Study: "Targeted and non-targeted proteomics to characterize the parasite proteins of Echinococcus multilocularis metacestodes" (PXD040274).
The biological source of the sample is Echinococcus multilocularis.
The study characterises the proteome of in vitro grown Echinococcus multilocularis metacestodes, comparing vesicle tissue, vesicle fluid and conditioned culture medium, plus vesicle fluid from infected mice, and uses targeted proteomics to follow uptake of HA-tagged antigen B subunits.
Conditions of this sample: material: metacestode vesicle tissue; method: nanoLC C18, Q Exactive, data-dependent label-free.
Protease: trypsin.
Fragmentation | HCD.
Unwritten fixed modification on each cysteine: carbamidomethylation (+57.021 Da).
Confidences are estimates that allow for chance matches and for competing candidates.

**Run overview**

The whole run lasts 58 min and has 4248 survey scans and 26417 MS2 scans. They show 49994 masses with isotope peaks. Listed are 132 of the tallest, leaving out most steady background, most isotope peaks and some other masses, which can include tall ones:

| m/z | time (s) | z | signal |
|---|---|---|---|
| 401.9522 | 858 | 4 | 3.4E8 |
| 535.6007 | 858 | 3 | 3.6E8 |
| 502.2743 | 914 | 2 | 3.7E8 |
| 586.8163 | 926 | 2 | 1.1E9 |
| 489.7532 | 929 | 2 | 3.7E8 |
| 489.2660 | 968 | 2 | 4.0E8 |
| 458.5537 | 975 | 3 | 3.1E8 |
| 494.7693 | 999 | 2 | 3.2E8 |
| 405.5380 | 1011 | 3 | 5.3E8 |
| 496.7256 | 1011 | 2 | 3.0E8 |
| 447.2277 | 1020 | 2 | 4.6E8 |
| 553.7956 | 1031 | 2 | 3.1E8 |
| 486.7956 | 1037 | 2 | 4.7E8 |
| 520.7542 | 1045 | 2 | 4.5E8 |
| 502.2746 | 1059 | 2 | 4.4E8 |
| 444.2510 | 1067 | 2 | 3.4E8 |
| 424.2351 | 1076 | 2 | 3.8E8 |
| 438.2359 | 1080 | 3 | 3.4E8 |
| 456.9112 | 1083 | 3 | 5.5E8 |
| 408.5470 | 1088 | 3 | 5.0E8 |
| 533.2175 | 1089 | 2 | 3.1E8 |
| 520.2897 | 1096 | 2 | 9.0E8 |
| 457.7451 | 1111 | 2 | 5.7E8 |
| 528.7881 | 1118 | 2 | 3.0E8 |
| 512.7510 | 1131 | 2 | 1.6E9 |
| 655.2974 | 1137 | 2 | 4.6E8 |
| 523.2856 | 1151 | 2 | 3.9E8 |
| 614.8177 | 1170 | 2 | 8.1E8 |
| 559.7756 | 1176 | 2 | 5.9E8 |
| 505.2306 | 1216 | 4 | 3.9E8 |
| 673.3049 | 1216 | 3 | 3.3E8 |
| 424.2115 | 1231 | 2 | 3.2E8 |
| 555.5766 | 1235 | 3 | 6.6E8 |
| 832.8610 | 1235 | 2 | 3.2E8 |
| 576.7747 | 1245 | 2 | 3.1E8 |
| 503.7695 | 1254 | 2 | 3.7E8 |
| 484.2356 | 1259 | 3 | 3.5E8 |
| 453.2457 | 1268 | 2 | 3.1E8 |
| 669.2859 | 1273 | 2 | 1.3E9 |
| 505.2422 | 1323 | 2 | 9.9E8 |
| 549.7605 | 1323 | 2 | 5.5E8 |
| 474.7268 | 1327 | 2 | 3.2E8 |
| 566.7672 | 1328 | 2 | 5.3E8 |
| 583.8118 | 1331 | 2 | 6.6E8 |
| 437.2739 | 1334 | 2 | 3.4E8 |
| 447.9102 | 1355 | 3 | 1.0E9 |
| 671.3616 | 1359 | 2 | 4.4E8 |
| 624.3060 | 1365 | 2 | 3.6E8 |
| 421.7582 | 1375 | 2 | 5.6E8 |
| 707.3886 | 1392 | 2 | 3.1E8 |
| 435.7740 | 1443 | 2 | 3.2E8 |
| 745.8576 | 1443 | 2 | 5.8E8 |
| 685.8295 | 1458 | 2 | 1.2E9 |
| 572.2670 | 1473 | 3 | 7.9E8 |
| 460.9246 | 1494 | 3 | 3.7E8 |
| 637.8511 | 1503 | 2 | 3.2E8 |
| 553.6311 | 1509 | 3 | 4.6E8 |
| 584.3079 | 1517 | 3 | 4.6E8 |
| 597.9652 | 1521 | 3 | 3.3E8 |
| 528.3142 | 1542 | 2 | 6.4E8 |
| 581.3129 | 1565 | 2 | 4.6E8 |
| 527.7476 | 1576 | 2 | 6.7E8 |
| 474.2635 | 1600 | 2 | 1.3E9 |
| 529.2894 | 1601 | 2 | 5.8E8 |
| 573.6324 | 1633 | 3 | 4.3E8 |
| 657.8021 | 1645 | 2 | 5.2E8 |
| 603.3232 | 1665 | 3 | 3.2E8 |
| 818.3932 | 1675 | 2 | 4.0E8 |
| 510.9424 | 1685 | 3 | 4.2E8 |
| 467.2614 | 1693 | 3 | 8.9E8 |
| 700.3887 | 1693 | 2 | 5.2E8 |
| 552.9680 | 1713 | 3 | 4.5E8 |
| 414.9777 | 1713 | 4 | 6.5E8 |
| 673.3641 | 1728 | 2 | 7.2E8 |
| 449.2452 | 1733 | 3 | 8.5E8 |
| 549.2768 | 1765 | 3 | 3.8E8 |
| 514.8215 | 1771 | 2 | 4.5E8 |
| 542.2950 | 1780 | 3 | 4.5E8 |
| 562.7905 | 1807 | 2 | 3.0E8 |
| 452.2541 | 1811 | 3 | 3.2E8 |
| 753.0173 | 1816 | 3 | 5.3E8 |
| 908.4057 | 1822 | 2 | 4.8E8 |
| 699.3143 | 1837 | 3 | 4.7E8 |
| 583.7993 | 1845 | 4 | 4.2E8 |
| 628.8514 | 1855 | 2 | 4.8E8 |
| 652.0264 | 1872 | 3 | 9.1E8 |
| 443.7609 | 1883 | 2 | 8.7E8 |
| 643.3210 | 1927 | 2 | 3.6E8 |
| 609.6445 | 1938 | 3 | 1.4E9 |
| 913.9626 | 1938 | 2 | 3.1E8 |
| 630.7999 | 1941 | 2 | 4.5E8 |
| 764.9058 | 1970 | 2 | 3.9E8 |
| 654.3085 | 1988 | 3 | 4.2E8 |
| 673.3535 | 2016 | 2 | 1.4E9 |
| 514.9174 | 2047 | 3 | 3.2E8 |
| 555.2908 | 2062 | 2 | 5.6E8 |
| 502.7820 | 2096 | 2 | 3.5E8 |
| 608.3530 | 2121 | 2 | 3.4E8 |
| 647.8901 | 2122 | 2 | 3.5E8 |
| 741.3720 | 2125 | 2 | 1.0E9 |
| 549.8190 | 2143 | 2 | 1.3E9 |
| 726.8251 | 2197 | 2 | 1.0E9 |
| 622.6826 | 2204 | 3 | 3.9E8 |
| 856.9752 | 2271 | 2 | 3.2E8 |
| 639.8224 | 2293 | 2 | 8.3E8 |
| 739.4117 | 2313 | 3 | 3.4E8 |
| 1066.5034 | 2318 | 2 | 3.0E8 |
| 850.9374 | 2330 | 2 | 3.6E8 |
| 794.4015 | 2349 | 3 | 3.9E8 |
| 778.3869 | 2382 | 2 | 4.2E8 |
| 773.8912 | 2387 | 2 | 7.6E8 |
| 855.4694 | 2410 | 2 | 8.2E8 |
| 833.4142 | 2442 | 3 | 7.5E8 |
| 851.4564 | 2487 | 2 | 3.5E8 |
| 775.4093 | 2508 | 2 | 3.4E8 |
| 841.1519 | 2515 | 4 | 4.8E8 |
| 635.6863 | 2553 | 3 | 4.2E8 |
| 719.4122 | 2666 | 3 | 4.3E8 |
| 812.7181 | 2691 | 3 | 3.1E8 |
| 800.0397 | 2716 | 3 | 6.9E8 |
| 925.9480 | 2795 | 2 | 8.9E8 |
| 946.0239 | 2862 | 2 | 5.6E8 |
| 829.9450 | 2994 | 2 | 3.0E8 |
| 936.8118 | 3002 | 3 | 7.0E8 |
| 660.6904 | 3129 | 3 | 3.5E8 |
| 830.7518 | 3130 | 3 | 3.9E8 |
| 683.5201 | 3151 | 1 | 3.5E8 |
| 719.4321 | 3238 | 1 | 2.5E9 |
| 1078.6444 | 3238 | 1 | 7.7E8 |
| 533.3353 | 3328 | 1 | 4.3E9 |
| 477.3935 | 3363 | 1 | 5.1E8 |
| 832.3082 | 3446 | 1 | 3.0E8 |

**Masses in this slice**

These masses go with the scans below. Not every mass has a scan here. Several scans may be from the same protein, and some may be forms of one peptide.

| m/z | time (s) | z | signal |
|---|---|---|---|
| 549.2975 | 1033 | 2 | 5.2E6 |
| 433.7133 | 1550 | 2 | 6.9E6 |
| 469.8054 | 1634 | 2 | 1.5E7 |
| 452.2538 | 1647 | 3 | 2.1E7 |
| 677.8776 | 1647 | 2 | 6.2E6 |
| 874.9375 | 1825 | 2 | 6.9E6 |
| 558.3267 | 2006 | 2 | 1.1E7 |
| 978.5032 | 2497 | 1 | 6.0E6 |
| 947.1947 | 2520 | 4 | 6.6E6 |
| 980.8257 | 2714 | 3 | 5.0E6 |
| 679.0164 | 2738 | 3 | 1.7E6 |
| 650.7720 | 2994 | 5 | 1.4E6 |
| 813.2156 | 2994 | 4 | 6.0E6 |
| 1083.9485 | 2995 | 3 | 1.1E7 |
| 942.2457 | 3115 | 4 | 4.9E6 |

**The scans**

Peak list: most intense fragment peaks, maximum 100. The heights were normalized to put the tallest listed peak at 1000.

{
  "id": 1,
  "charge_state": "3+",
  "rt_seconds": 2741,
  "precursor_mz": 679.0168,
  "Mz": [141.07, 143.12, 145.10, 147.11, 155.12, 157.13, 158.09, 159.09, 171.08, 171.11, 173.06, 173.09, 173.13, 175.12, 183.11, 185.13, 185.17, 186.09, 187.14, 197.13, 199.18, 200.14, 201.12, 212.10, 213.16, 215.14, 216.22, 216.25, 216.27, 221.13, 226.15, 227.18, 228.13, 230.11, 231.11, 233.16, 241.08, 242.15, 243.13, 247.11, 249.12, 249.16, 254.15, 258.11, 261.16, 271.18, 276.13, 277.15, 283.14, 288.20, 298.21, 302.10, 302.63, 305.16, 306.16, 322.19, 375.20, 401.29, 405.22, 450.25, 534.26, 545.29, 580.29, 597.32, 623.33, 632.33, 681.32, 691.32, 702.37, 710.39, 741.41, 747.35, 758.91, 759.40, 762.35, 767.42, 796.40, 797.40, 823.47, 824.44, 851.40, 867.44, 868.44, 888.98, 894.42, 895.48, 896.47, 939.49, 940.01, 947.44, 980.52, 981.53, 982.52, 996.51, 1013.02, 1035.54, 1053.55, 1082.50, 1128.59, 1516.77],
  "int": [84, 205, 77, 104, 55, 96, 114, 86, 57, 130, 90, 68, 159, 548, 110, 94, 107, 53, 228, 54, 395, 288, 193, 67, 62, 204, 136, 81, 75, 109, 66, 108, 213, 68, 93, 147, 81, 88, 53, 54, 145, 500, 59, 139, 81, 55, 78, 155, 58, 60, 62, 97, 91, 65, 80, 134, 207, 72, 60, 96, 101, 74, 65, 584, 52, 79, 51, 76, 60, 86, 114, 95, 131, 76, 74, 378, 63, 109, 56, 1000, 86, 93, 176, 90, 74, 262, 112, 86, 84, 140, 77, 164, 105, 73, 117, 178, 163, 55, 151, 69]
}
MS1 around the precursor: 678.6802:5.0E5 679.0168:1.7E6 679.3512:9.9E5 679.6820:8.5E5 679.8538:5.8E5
Top candidate: YLQEFTSLGTAGGIFQFR
How sure: 99%
Peak labels:
175.12	y(1)
322.19	y(2)
450.25	y(3)
597.32	y(4)
710.39	y(5)
767.42	y(6)
824.44	y(7)
895.48	y(8)
996.51	y(9)
1053.55	y(10)
277.15	b(2)
405.22	b(3)
534.26	b(4)
681.32	b(5)
158.09	y(1)-NH3
305.16	y(2)-NH3
580.29	y(4)-NH3
1035.54	y(10)-H2O
851.40	b(7)-H2O
249.16	a(2)
186.09	int AGG
212.10	int GTA-H2O
228.13	int GGI
230.11	int GTA
375.20	int GGIF

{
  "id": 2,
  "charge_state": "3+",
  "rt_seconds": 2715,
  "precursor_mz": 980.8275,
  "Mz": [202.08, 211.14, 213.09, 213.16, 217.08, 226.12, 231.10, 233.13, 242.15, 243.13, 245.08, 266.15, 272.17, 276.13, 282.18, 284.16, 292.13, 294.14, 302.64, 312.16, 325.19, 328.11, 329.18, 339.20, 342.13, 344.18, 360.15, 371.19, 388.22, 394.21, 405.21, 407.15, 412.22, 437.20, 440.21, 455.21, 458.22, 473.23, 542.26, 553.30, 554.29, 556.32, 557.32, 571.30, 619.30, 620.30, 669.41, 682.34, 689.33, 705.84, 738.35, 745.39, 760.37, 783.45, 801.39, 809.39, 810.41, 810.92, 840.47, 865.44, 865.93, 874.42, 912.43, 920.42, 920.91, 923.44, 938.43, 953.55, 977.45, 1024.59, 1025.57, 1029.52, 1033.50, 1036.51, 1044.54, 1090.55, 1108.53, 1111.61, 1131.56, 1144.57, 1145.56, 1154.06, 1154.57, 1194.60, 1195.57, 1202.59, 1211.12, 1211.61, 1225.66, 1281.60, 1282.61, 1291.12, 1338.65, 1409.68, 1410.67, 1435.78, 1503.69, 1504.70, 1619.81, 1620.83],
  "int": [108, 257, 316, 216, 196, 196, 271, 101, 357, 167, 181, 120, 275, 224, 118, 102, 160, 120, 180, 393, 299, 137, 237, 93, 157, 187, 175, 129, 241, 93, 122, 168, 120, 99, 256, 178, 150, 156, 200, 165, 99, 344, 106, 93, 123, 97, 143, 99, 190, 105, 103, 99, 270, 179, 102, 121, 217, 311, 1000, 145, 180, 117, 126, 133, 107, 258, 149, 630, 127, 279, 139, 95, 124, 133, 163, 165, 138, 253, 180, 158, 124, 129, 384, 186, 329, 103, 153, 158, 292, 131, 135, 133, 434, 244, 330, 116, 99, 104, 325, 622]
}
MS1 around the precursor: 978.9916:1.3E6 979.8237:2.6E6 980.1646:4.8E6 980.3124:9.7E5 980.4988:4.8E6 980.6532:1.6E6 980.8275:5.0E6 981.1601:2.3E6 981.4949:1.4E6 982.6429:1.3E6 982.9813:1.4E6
Top candidate: ESIQLETEIFQPLAGSGTLYAFHTER isolated at M+3
How sure: 98%
Peak labels:
405.21	y(3)
542.26	y(4)
689.33	y(5)
760.37	y(6)
923.44	y(7)
1036.51	y(8)
1194.60	y(10)
1281.60	y(11)
1338.65	y(12)
1409.68	y(13)
1619.81	y(15)
810.41	y(15)++
217.08	b(2)
458.22	b(4)
571.30	b(5)
801.39	b(7)
865.44	y(16)-H2O++
865.93	y(16)-NH3++
312.16	b(3)-H2O
440.21	b(4)-H2O
553.30	b(5)-H2O
554.29	b(5)-NH3
682.34	b(6)-H2O
912.43	b(8)-H2O
202.08	int GSG
242.15	int LAG
282.18	int PLA
329.18	int SIQ
339.20	int QPL
344.18	int LET
371.19	int QLE
810.92	y(15)++ M+1
1282.61	y(11) M+1
1620.83	y(15) M+1

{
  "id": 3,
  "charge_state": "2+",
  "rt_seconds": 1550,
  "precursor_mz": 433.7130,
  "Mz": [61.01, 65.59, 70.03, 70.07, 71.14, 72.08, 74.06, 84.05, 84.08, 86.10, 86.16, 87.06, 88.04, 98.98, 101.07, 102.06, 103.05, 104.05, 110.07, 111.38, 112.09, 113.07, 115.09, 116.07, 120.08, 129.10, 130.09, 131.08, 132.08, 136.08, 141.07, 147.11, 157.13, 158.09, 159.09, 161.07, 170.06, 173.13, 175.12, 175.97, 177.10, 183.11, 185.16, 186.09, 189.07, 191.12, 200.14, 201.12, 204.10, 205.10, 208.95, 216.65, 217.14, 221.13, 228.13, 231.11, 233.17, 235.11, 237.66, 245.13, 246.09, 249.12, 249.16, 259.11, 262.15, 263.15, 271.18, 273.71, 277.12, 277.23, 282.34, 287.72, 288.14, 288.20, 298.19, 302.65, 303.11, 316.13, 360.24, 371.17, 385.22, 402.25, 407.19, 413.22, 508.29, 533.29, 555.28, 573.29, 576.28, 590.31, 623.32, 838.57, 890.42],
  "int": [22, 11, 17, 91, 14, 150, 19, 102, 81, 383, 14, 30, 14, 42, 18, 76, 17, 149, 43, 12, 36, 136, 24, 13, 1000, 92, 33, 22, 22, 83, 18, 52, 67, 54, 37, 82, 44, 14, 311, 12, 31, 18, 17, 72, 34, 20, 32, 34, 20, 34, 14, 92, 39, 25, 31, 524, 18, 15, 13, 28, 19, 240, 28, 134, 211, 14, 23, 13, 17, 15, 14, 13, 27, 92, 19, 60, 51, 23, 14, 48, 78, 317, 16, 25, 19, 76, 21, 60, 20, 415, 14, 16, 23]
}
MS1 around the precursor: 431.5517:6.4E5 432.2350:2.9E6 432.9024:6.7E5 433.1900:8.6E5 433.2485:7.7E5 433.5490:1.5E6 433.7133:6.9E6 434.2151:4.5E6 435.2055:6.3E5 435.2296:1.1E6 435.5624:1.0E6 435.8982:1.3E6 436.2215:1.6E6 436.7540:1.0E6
Top candidate: EFGMNIR
How sure: 99%
Peak labels:
175.12	y(1)
288.20	y(2)
402.25	y(3)
533.29	y(4)
590.31	y(5)
277.12	b(2)
158.09	y(1)-NH3
271.18	y(2)-NH3
385.22	y(3)-NH3
259.11	b(2)-H2O
316.13	b(3)-H2O
102.06	a(1)
249.12	a(2)
161.07	int GM-CO
177.10	int FG-CO
189.07	int GM
200.14	int NI-CO
205.10	int FG
228.13	int NI
246.09	int MN
303.11	int GMN
84.05	imm. E-H2O
86.10	imm. L/I
87.06	imm. N
104.05	imm. M
112.09	imm. R-NH3
120.08	imm. F

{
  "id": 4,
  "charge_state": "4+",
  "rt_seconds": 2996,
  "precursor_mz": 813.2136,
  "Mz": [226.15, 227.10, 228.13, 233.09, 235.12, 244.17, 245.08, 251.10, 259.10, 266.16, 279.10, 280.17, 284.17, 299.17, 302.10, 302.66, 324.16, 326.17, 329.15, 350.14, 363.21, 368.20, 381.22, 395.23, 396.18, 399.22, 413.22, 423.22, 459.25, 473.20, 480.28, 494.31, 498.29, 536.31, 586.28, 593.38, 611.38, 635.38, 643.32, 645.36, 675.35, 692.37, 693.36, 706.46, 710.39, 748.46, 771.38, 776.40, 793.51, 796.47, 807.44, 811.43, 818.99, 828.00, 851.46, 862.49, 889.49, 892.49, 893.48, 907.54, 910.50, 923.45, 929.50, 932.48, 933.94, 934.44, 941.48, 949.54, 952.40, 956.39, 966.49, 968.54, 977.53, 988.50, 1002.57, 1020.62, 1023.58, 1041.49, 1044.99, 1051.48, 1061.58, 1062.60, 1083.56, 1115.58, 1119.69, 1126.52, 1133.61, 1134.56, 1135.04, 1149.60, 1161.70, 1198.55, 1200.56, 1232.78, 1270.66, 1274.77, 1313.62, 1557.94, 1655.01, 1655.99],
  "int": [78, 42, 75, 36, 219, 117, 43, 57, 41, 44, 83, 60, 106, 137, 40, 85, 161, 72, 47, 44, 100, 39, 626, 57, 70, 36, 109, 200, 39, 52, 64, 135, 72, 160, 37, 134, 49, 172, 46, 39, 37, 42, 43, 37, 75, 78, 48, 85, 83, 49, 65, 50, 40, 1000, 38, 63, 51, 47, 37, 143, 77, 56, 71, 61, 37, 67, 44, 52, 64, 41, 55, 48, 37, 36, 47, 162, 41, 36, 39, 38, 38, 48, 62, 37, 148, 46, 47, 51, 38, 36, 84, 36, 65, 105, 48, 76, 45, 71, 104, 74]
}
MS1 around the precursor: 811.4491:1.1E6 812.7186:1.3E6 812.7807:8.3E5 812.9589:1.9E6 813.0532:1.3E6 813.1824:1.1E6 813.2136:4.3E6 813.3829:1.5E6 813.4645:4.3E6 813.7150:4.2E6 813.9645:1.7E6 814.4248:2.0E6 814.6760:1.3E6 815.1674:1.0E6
Top candidate: GQLNPSITVIGSNVDVPPEVIVLNSIVLPHK isolated at M+1
How sure: 98%
Peak labels:
284.17	y(2)
381.22	y(3)
494.31	y(4)
593.38	y(5)
706.46	y(6)
907.54	y(8)
1020.62	y(9)
1119.69	y(10)
1232.78	y(11)
1557.94	y(14)
828.00	y(15)++
299.17	b(3)
413.22	b(4)
710.39	b(7)
811.43	b(8)
910.50	b(9)
1023.58	b(10)
266.16	y(2)-H2O
363.21	y(3)-H2O
818.99	y(15)-H2O++
396.18	b(4)-NH3
692.37	b(7)-H2O
693.36	b(7)-NH3
892.49	b(9)-H2O
893.48	b(9)-NH3
1062.60	b(11)-H2O
227.10	int PE
228.13	int LN
235.12	int PH
259.10	int GSN
324.16	int PPE
326.17	int PEV
329.15	int NVD
399.22	int PSIT
423.22	int VPPE
498.29	int PSITV
536.31	int PPEVI
611.38	int PSITVI
635.38	int PPEVIV

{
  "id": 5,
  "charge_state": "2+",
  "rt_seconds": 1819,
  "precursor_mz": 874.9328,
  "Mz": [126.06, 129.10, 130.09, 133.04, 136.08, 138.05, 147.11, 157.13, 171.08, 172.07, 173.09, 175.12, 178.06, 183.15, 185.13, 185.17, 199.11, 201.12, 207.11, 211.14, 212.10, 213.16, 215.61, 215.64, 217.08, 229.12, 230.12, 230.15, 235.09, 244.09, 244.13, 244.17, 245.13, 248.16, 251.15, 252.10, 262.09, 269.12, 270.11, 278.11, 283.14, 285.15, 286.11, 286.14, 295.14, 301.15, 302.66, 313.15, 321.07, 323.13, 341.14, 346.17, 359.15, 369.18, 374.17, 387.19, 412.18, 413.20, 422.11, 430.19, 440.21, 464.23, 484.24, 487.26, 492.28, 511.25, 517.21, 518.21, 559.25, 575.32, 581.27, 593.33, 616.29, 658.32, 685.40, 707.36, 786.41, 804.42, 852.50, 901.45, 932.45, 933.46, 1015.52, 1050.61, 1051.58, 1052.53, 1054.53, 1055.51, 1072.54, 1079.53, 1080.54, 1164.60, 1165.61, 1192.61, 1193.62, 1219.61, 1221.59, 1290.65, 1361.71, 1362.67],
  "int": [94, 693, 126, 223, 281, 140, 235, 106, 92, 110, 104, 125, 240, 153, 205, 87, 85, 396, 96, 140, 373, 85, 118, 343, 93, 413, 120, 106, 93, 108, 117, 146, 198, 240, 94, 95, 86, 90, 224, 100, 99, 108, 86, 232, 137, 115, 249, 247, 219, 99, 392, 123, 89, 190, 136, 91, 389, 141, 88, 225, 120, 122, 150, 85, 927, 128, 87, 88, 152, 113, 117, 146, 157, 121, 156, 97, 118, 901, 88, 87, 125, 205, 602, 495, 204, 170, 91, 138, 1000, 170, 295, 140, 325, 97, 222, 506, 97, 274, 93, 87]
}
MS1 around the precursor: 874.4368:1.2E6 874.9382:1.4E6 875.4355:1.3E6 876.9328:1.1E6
Top candidate: VEGTAAFGPNPNTPFTK isolated at M+1
How sure: 90%
Peak labels:
147.11	y(1)
248.16	y(2)
492.28	y(4)
593.33	y(5)
707.36	y(6)
804.42	y(7)
1015.52	y(9)
1072.54	y(10)
1219.61	y(11)
1290.65	y(12)
229.12	b(2)
286.14	b(3)
387.19	b(4)
129.10	y(1)-H2O
130.09	y(1)-NH3
230.15	y(2)-H2O
575.32	y(5)-H2O
786.41	y(7)-H2O
901.45	y(8)-NH3
1054.53	y(10)-H2O
1055.51	y(10)-NH3
369.18	b(4)-H2O
440.21	b(5)-H2O
511.25	b(6)-H2O
658.32	b(7)-H2O
201.12	a(2)
212.10	int GTA-H2O
230.12	int GTA
244.13	int TAA
269.12	int GPN
295.14	int PNT-H2O
301.15	int GTAA
313.15	int PNT
346.17	int TPF
359.15	int EGTA

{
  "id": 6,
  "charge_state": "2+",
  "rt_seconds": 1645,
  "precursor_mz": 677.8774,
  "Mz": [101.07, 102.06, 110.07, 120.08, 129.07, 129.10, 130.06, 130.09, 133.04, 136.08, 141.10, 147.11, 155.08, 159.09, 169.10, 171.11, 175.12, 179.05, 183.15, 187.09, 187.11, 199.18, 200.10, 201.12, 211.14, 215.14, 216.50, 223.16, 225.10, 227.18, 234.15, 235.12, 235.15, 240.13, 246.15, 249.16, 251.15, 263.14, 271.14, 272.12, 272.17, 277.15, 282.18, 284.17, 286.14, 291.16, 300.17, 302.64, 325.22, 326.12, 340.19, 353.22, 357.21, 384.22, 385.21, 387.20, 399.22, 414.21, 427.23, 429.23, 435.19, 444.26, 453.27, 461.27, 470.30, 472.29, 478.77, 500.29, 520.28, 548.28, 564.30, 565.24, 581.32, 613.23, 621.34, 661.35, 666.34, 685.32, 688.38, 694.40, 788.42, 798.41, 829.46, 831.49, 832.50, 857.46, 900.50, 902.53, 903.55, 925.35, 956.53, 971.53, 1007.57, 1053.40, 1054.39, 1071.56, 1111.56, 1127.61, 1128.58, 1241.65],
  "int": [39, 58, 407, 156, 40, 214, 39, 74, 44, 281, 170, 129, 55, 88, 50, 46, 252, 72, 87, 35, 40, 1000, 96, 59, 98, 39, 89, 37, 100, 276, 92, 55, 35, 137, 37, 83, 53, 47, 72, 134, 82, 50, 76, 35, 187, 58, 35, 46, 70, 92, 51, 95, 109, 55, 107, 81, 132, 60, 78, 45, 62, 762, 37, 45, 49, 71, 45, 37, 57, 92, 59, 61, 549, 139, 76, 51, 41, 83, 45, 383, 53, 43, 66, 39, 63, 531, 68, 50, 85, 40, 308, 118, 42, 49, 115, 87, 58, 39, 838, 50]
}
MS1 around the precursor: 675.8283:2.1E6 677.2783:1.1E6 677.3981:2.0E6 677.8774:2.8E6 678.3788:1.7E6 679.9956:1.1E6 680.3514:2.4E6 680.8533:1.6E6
Top candidate: IIGDVYLHPTAR
How sure: 99%
Peak labels:
175.12	y(1)
246.15	y(2)
444.26	y(4)
581.32	y(5)
694.40	y(6)
857.46	y(7)
429.23	y(7)++
956.53	y(8)
478.77	y(8)++
1071.56	y(9)
1128.58	y(10)
621.34	y(11)++
227.18	b(2)
399.22	b(4)
661.35	b(6)
427.23	y(4)-NH3
1111.56	y(10)-NH3
199.18	a(2)
171.11	int IG
223.16	int LH-CO
235.12	int HP
235.15	int VY-CO
249.16	int YL-CO
251.15	int LH
263.14	int VY
272.12	int GDV
277.15	int YL
286.14	int IGD
385.21	int IGDV
414.21	int YLH
435.19	int GDVY
110.07	imm. H
136.08	imm. Y

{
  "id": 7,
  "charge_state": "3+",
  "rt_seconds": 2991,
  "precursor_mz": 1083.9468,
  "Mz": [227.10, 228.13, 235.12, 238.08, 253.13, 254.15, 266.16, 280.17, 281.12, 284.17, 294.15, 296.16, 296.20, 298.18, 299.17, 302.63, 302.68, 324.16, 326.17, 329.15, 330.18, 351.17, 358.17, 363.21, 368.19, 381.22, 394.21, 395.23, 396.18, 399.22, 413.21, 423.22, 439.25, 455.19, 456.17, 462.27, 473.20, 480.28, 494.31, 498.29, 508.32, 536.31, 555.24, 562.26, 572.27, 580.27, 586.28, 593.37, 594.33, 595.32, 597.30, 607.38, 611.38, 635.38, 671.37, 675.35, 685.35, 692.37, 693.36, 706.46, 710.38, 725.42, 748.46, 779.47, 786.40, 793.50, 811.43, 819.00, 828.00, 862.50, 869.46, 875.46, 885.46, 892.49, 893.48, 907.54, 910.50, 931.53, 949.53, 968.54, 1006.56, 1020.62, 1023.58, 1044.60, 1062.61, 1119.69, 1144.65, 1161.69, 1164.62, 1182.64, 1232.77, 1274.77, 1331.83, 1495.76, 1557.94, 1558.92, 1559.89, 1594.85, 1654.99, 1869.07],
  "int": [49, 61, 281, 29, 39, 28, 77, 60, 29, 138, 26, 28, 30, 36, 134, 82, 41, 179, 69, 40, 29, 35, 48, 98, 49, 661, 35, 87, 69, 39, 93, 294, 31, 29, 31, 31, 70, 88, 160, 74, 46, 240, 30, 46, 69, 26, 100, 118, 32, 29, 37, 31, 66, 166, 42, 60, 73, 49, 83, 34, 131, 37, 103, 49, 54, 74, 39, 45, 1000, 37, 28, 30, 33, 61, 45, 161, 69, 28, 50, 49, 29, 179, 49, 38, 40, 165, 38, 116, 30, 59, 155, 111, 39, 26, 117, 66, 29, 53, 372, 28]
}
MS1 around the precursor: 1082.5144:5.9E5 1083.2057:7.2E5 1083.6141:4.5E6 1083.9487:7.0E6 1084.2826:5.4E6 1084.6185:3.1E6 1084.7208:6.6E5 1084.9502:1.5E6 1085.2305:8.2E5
Top candidate: GQLNPSITVIGSNVDVPPEVIVLNSIVLPHK isolated at M+1
How sure: 98%
Peak labels:
284.17	y(2)
381.22	y(3)
494.31	y(4)
593.37	y(5)
706.46	y(6)
907.54	y(8)
1020.62	y(9)
1119.69	y(10)
1232.77	y(11)
1331.83	y(12)
1557.94	y(14)
779.47	y(14)++
1654.99	y(15)
828.00	y(15)++
1869.07	y(17)
299.17	b(3)
413.21	b(4)
597.30	b(6)
710.38	b(7)
811.43	b(8)
910.50	b(9)
1023.58	b(10)
1495.76	b(15)
1594.85	b(16)
266.16	y(2)-H2O
363.21	y(3)-H2O
819.00	y(15)-H2O++
396.18	b(4)-NH3
580.27	b(6)-NH3
692.37	b(7)-H2O
693.36	b(7)-NH3
892.49	b(9)-H2O
1006.56	b(10)-NH3
227.10	int PE
228.13	int LN
235.12	int PH
280.17	int PSI-H2O
298.18	int PSI
324.16	int PPE
326.17	int PEV
329.15	int NVD
358.17	int GSNV
399.22	int PSIT
423.22	int VPPE
439.25	int PEVI
498.29	int PSITV
536.31	int PPEVI
611.38	int PSITVI
635.38	int PPEVIV

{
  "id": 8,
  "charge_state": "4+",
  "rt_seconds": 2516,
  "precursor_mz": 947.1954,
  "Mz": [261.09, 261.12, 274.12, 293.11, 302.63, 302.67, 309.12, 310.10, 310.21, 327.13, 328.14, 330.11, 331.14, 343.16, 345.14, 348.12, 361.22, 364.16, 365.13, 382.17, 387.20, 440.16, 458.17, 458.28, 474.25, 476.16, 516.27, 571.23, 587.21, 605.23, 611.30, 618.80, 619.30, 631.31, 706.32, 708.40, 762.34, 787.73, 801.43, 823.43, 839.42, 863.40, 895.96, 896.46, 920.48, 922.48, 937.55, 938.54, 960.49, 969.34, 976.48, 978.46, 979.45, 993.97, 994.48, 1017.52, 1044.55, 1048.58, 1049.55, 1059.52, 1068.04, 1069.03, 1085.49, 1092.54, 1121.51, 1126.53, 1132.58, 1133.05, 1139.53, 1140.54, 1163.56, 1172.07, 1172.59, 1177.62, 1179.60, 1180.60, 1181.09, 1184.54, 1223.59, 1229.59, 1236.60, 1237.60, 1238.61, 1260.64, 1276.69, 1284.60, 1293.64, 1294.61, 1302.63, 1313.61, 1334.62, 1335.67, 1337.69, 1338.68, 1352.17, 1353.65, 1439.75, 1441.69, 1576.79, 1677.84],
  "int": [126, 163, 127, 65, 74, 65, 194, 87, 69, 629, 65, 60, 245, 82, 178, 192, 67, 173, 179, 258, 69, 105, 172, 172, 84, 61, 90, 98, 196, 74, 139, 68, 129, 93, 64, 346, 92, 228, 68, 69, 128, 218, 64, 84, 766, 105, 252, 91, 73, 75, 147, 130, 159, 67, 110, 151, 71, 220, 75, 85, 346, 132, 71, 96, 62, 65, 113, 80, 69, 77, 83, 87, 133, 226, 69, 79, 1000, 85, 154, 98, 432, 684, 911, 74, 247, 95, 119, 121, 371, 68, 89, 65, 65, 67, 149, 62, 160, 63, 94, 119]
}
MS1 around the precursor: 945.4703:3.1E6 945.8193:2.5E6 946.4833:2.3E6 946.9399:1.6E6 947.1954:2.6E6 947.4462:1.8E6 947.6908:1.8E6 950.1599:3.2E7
Top candidate: EQSMEFGCLVENPETNEITHYVEKPDTFVSVR isolated at M+1
How sure: 99%
Peak labels:
361.22	y(3)
708.40	y(6)
823.43	y(7)
920.48	y(8)
1048.58	y(9)
1177.62	y(10)
1276.69	y(11)
1439.75	y(12)
1576.79	y(13)
1677.84	y(14)
839.42	y(14)++
895.96	y(15)++
960.49	y(16)++
1017.52	y(17)++
1068.04	y(18)++
1132.58	y(19)++
1181.09	y(20)++
787.73	y(20)+++
1302.63	y(22)++
1352.17	y(23)++
345.14	b(3)
605.23	b(5)
969.34	b(8)
516.27	y(9)-NH3++
1059.52	y(18)-NH3++
1172.07	y(20)-H2O++
1172.59	y(20)-NH3++
1229.59	y(21)-NH3++
1293.64	y(22)-H2O++
327.13	b(3)-H2O
458.17	b(4)-H2O
587.21	b(5)-H2O
261.09	int ME
274.12	int CL
330.11	int SME-H2O
331.14	int GCL
343.16	int VEN
348.12	int SME
365.13	int FGC
571.23	int PETNE
896.46	y(15)++ M+1

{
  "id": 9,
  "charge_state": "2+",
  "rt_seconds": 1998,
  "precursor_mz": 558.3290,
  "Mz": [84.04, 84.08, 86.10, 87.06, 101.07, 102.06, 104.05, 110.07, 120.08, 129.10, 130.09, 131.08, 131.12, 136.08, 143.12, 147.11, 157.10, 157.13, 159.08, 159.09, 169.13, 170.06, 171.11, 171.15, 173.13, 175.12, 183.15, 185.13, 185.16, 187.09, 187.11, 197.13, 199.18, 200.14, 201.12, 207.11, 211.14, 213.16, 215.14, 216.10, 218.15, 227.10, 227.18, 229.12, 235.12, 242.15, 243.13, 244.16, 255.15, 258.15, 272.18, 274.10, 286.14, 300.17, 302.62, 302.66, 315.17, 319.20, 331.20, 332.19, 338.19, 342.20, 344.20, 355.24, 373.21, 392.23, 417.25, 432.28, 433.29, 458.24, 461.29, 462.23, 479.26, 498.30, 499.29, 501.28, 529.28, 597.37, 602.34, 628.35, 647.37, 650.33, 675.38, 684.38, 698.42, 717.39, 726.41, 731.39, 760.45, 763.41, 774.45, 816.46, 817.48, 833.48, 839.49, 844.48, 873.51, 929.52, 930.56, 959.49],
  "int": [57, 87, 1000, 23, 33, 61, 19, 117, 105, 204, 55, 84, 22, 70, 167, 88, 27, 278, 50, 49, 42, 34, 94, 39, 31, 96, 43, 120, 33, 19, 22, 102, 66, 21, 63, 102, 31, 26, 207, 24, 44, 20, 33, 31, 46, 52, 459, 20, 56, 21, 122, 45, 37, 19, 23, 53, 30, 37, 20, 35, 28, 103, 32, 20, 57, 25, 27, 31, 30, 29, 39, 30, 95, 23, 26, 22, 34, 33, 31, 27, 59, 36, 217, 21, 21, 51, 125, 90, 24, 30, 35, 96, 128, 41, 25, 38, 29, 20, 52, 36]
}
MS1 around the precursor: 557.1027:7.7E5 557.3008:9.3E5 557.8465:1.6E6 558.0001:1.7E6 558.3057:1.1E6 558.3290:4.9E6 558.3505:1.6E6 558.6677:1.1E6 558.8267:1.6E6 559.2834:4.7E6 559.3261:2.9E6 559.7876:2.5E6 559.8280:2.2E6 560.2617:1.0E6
Top candidate: LEVVPVFNAK
How sure: 99%
Peak labels:
147.11	y(1)
218.15	y(2)
332.19	y(3)
479.26	y(4)
675.38	y(6)
338.19	y(6)++
774.45	y(7)
873.51	y(8)
243.13	b(2)
342.20	b(3)
129.10	y(1)-H2O
130.09	y(1)-NH3
201.12	y(2)-NH3
315.17	y(3)-NH3
462.23	y(4)-NH3
215.14	a(2)
344.20	int PVF
458.24	int PVFN
529.28	int PVFNA
84.04	imm. E-H2O
84.08	imm. K-NH3
86.10	imm. L/I
87.06	imm. N
102.06	imm. E
120.08	imm. F
Probably mixed in: AIIGLSQLTAK/2 at m/z 557.85, with b(2) 185.13, y(3) 319.20, b(4) 355.24, y(4) 432.28, y(6) 647.37, y(7) 760.45, y(8) 817.48, y(9) 930.56

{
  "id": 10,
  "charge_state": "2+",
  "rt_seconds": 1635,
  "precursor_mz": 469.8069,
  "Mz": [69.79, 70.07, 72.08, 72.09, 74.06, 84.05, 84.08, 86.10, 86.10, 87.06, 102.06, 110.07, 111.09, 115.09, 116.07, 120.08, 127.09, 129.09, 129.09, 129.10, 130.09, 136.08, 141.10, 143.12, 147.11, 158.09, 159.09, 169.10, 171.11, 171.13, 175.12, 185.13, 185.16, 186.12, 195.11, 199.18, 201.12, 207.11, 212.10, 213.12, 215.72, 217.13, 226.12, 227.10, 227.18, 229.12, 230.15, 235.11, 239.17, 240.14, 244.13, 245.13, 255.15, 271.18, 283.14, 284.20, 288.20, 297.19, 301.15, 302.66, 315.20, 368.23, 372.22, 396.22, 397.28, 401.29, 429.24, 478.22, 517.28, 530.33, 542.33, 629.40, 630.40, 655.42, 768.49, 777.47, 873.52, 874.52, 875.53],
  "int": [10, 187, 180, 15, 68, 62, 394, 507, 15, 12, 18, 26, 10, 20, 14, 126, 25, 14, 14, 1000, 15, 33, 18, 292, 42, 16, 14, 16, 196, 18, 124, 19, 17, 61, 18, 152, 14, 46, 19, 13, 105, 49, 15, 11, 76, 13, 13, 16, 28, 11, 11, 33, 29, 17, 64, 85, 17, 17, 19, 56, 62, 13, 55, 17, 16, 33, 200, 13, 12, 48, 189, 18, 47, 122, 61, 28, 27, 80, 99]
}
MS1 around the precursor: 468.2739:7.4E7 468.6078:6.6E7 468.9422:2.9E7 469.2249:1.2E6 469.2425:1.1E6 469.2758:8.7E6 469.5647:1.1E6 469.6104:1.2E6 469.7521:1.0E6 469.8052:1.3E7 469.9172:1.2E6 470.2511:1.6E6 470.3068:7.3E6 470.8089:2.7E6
Top candidate: AVILIGGPAK
How sure: 99%
Peak labels:
147.11	y(1)
315.20	y(3)
372.22	y(4)
429.24	y(5)
542.33	y(6)
655.42	y(7)
768.49	y(8)
171.11	b(2)
284.20	b(3)
397.28	b(4)
129.10	y(1)-H2O
130.09	y(1)-NH3
201.12	y(2)-NH3
297.19	y(3)-H2O
143.12	a(2)
212.10	int GGP
226.12	int GPA
283.14	int GGPA
70.07	imm. P
72.08	imm. V
84.08	imm. K-NH3
86.10	imm. L/I
Probably mixed in: TKDGKPFVELLR/3 at m/z 468.27, with y(1) 175.12, b(2) 230.15, y(2) 288.20, y(3) 401.29, y(4) 530.33, y(5) 629.40, y(7) 873.52

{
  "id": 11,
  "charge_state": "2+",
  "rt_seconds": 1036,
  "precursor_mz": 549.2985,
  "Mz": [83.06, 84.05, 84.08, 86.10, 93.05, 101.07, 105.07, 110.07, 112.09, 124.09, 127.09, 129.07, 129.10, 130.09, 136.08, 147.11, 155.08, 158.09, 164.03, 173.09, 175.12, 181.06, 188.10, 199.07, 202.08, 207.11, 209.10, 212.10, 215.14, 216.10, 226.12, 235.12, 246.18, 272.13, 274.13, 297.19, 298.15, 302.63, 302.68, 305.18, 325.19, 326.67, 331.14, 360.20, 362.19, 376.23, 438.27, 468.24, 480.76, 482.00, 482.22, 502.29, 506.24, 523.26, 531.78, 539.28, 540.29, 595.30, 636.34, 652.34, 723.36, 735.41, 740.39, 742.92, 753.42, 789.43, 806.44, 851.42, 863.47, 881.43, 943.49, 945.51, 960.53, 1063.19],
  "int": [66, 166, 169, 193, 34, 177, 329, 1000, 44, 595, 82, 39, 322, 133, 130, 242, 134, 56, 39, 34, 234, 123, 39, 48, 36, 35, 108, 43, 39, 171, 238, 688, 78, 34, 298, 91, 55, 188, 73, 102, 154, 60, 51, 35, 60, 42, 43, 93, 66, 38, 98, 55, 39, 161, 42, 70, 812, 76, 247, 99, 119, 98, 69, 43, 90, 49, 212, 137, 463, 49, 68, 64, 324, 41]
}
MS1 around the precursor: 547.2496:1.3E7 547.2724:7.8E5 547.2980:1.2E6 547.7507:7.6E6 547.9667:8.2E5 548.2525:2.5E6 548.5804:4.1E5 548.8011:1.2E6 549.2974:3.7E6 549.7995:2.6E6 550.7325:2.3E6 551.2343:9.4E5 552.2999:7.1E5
Top candidate: HPGAVIYANR
How sure: 99%
Peak labels:
175.12	y(1)
360.20	y(3)
523.26	y(4)
636.34	y(5)
735.41	y(6)
806.44	y(7)
863.47	y(8)
960.53	y(9)
480.76	y(9)++
235.12	b(2)
158.09	y(1)-NH3
272.13	y(2)-NH3
506.24	y(4)-NH3
789.43	y(7)-NH3
943.49	y(9)-NH3
274.13	b(3)-H2O
540.29	p-H2O++
101.07	int GA-CO
127.09	int PG-CO
129.07	int GA
155.08	int PG
226.12	int PGA
325.19	int PGAV
438.27	int PGAVI
86.10	imm. L/I
110.07	imm. H
112.09	imm. R-NH3
136.08	imm. Y

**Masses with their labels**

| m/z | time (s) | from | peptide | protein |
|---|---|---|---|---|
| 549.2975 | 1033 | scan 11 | HPGAVIYANR | Mannose 1 phosphate guanyltransferase (A0A068YIL5) |
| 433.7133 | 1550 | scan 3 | EFGMNIR | Mannose 1 phosphate guanyltransferase (A0A068YIL5) |
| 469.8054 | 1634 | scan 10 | AVILIGGPAK | Mannose 1 phosphate guanyltransferase (A0A068YIL5) |
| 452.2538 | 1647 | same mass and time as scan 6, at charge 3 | IIGDVYLHPTAR | Mannose 1 phosphate guanyltransferase (A0A068YIL5) |
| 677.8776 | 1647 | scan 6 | IIGDVYLHPTAR | Mannose 1 phosphate guanyltransferase (A0A068YIL5) |
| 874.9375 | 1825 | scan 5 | VEGTAAFGPNPNTPFTK isolated at M+1 | Mannose 1 phosphate guanyltransferase (A0A068YIL5) |
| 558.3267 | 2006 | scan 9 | LEVVPVFNAK | Mannose 1 phosphate guanyltransferase (A0A068YIL5) |
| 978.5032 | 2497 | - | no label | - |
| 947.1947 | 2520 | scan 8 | EQSMEFGCLVENPETNEITHYVEKPDTFVSVR isolated at M+1 | Mannose 1 phosphate guanyltransferase (A0A068YIL5) |
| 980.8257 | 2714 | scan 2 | ESIQLETEIFQPLAGSGTLYAFHTER isolated at M+3 | Mannose 1 phosphate guanyltransferase (A0A068YIL5) |
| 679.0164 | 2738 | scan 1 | YLQEFTSLGTAGGIFQFR | Mannose 1 phosphate guanyltransferase (A0A068YIL5) |
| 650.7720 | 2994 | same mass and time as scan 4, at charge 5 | GQLNPSITVIGSNVDVPPEVIVLNSIVLPHK isolated at M+1 | Mannose 1 phosphate guanyltransferase (A0A068YIL5) |
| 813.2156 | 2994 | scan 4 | GQLNPSITVIGSNVDVPPEVIVLNSIVLPHK isolated at M+1 | Mannose 1 phosphate guanyltransferase (A0A068YIL5) |
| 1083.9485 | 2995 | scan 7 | GQLNPSITVIGSNVDVPPEVIVLNSIVLPHK isolated at M+1 | Mannose 1 phosphate guanyltransferase (A0A068YIL5) |
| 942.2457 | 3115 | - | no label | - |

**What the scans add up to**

- Scans 1, 2, 3, 4, 5, 6, 7, 8, 9, 10 and 11: 10 peptides of Mannose 1 phosphate guanyltransferase (EmuJ_001085800, A0A068YIL5). These scans cover residues 9-18, 80-104, 154-185, 222-247, 254-263, 315-326 and 385-442 of its 484 residues.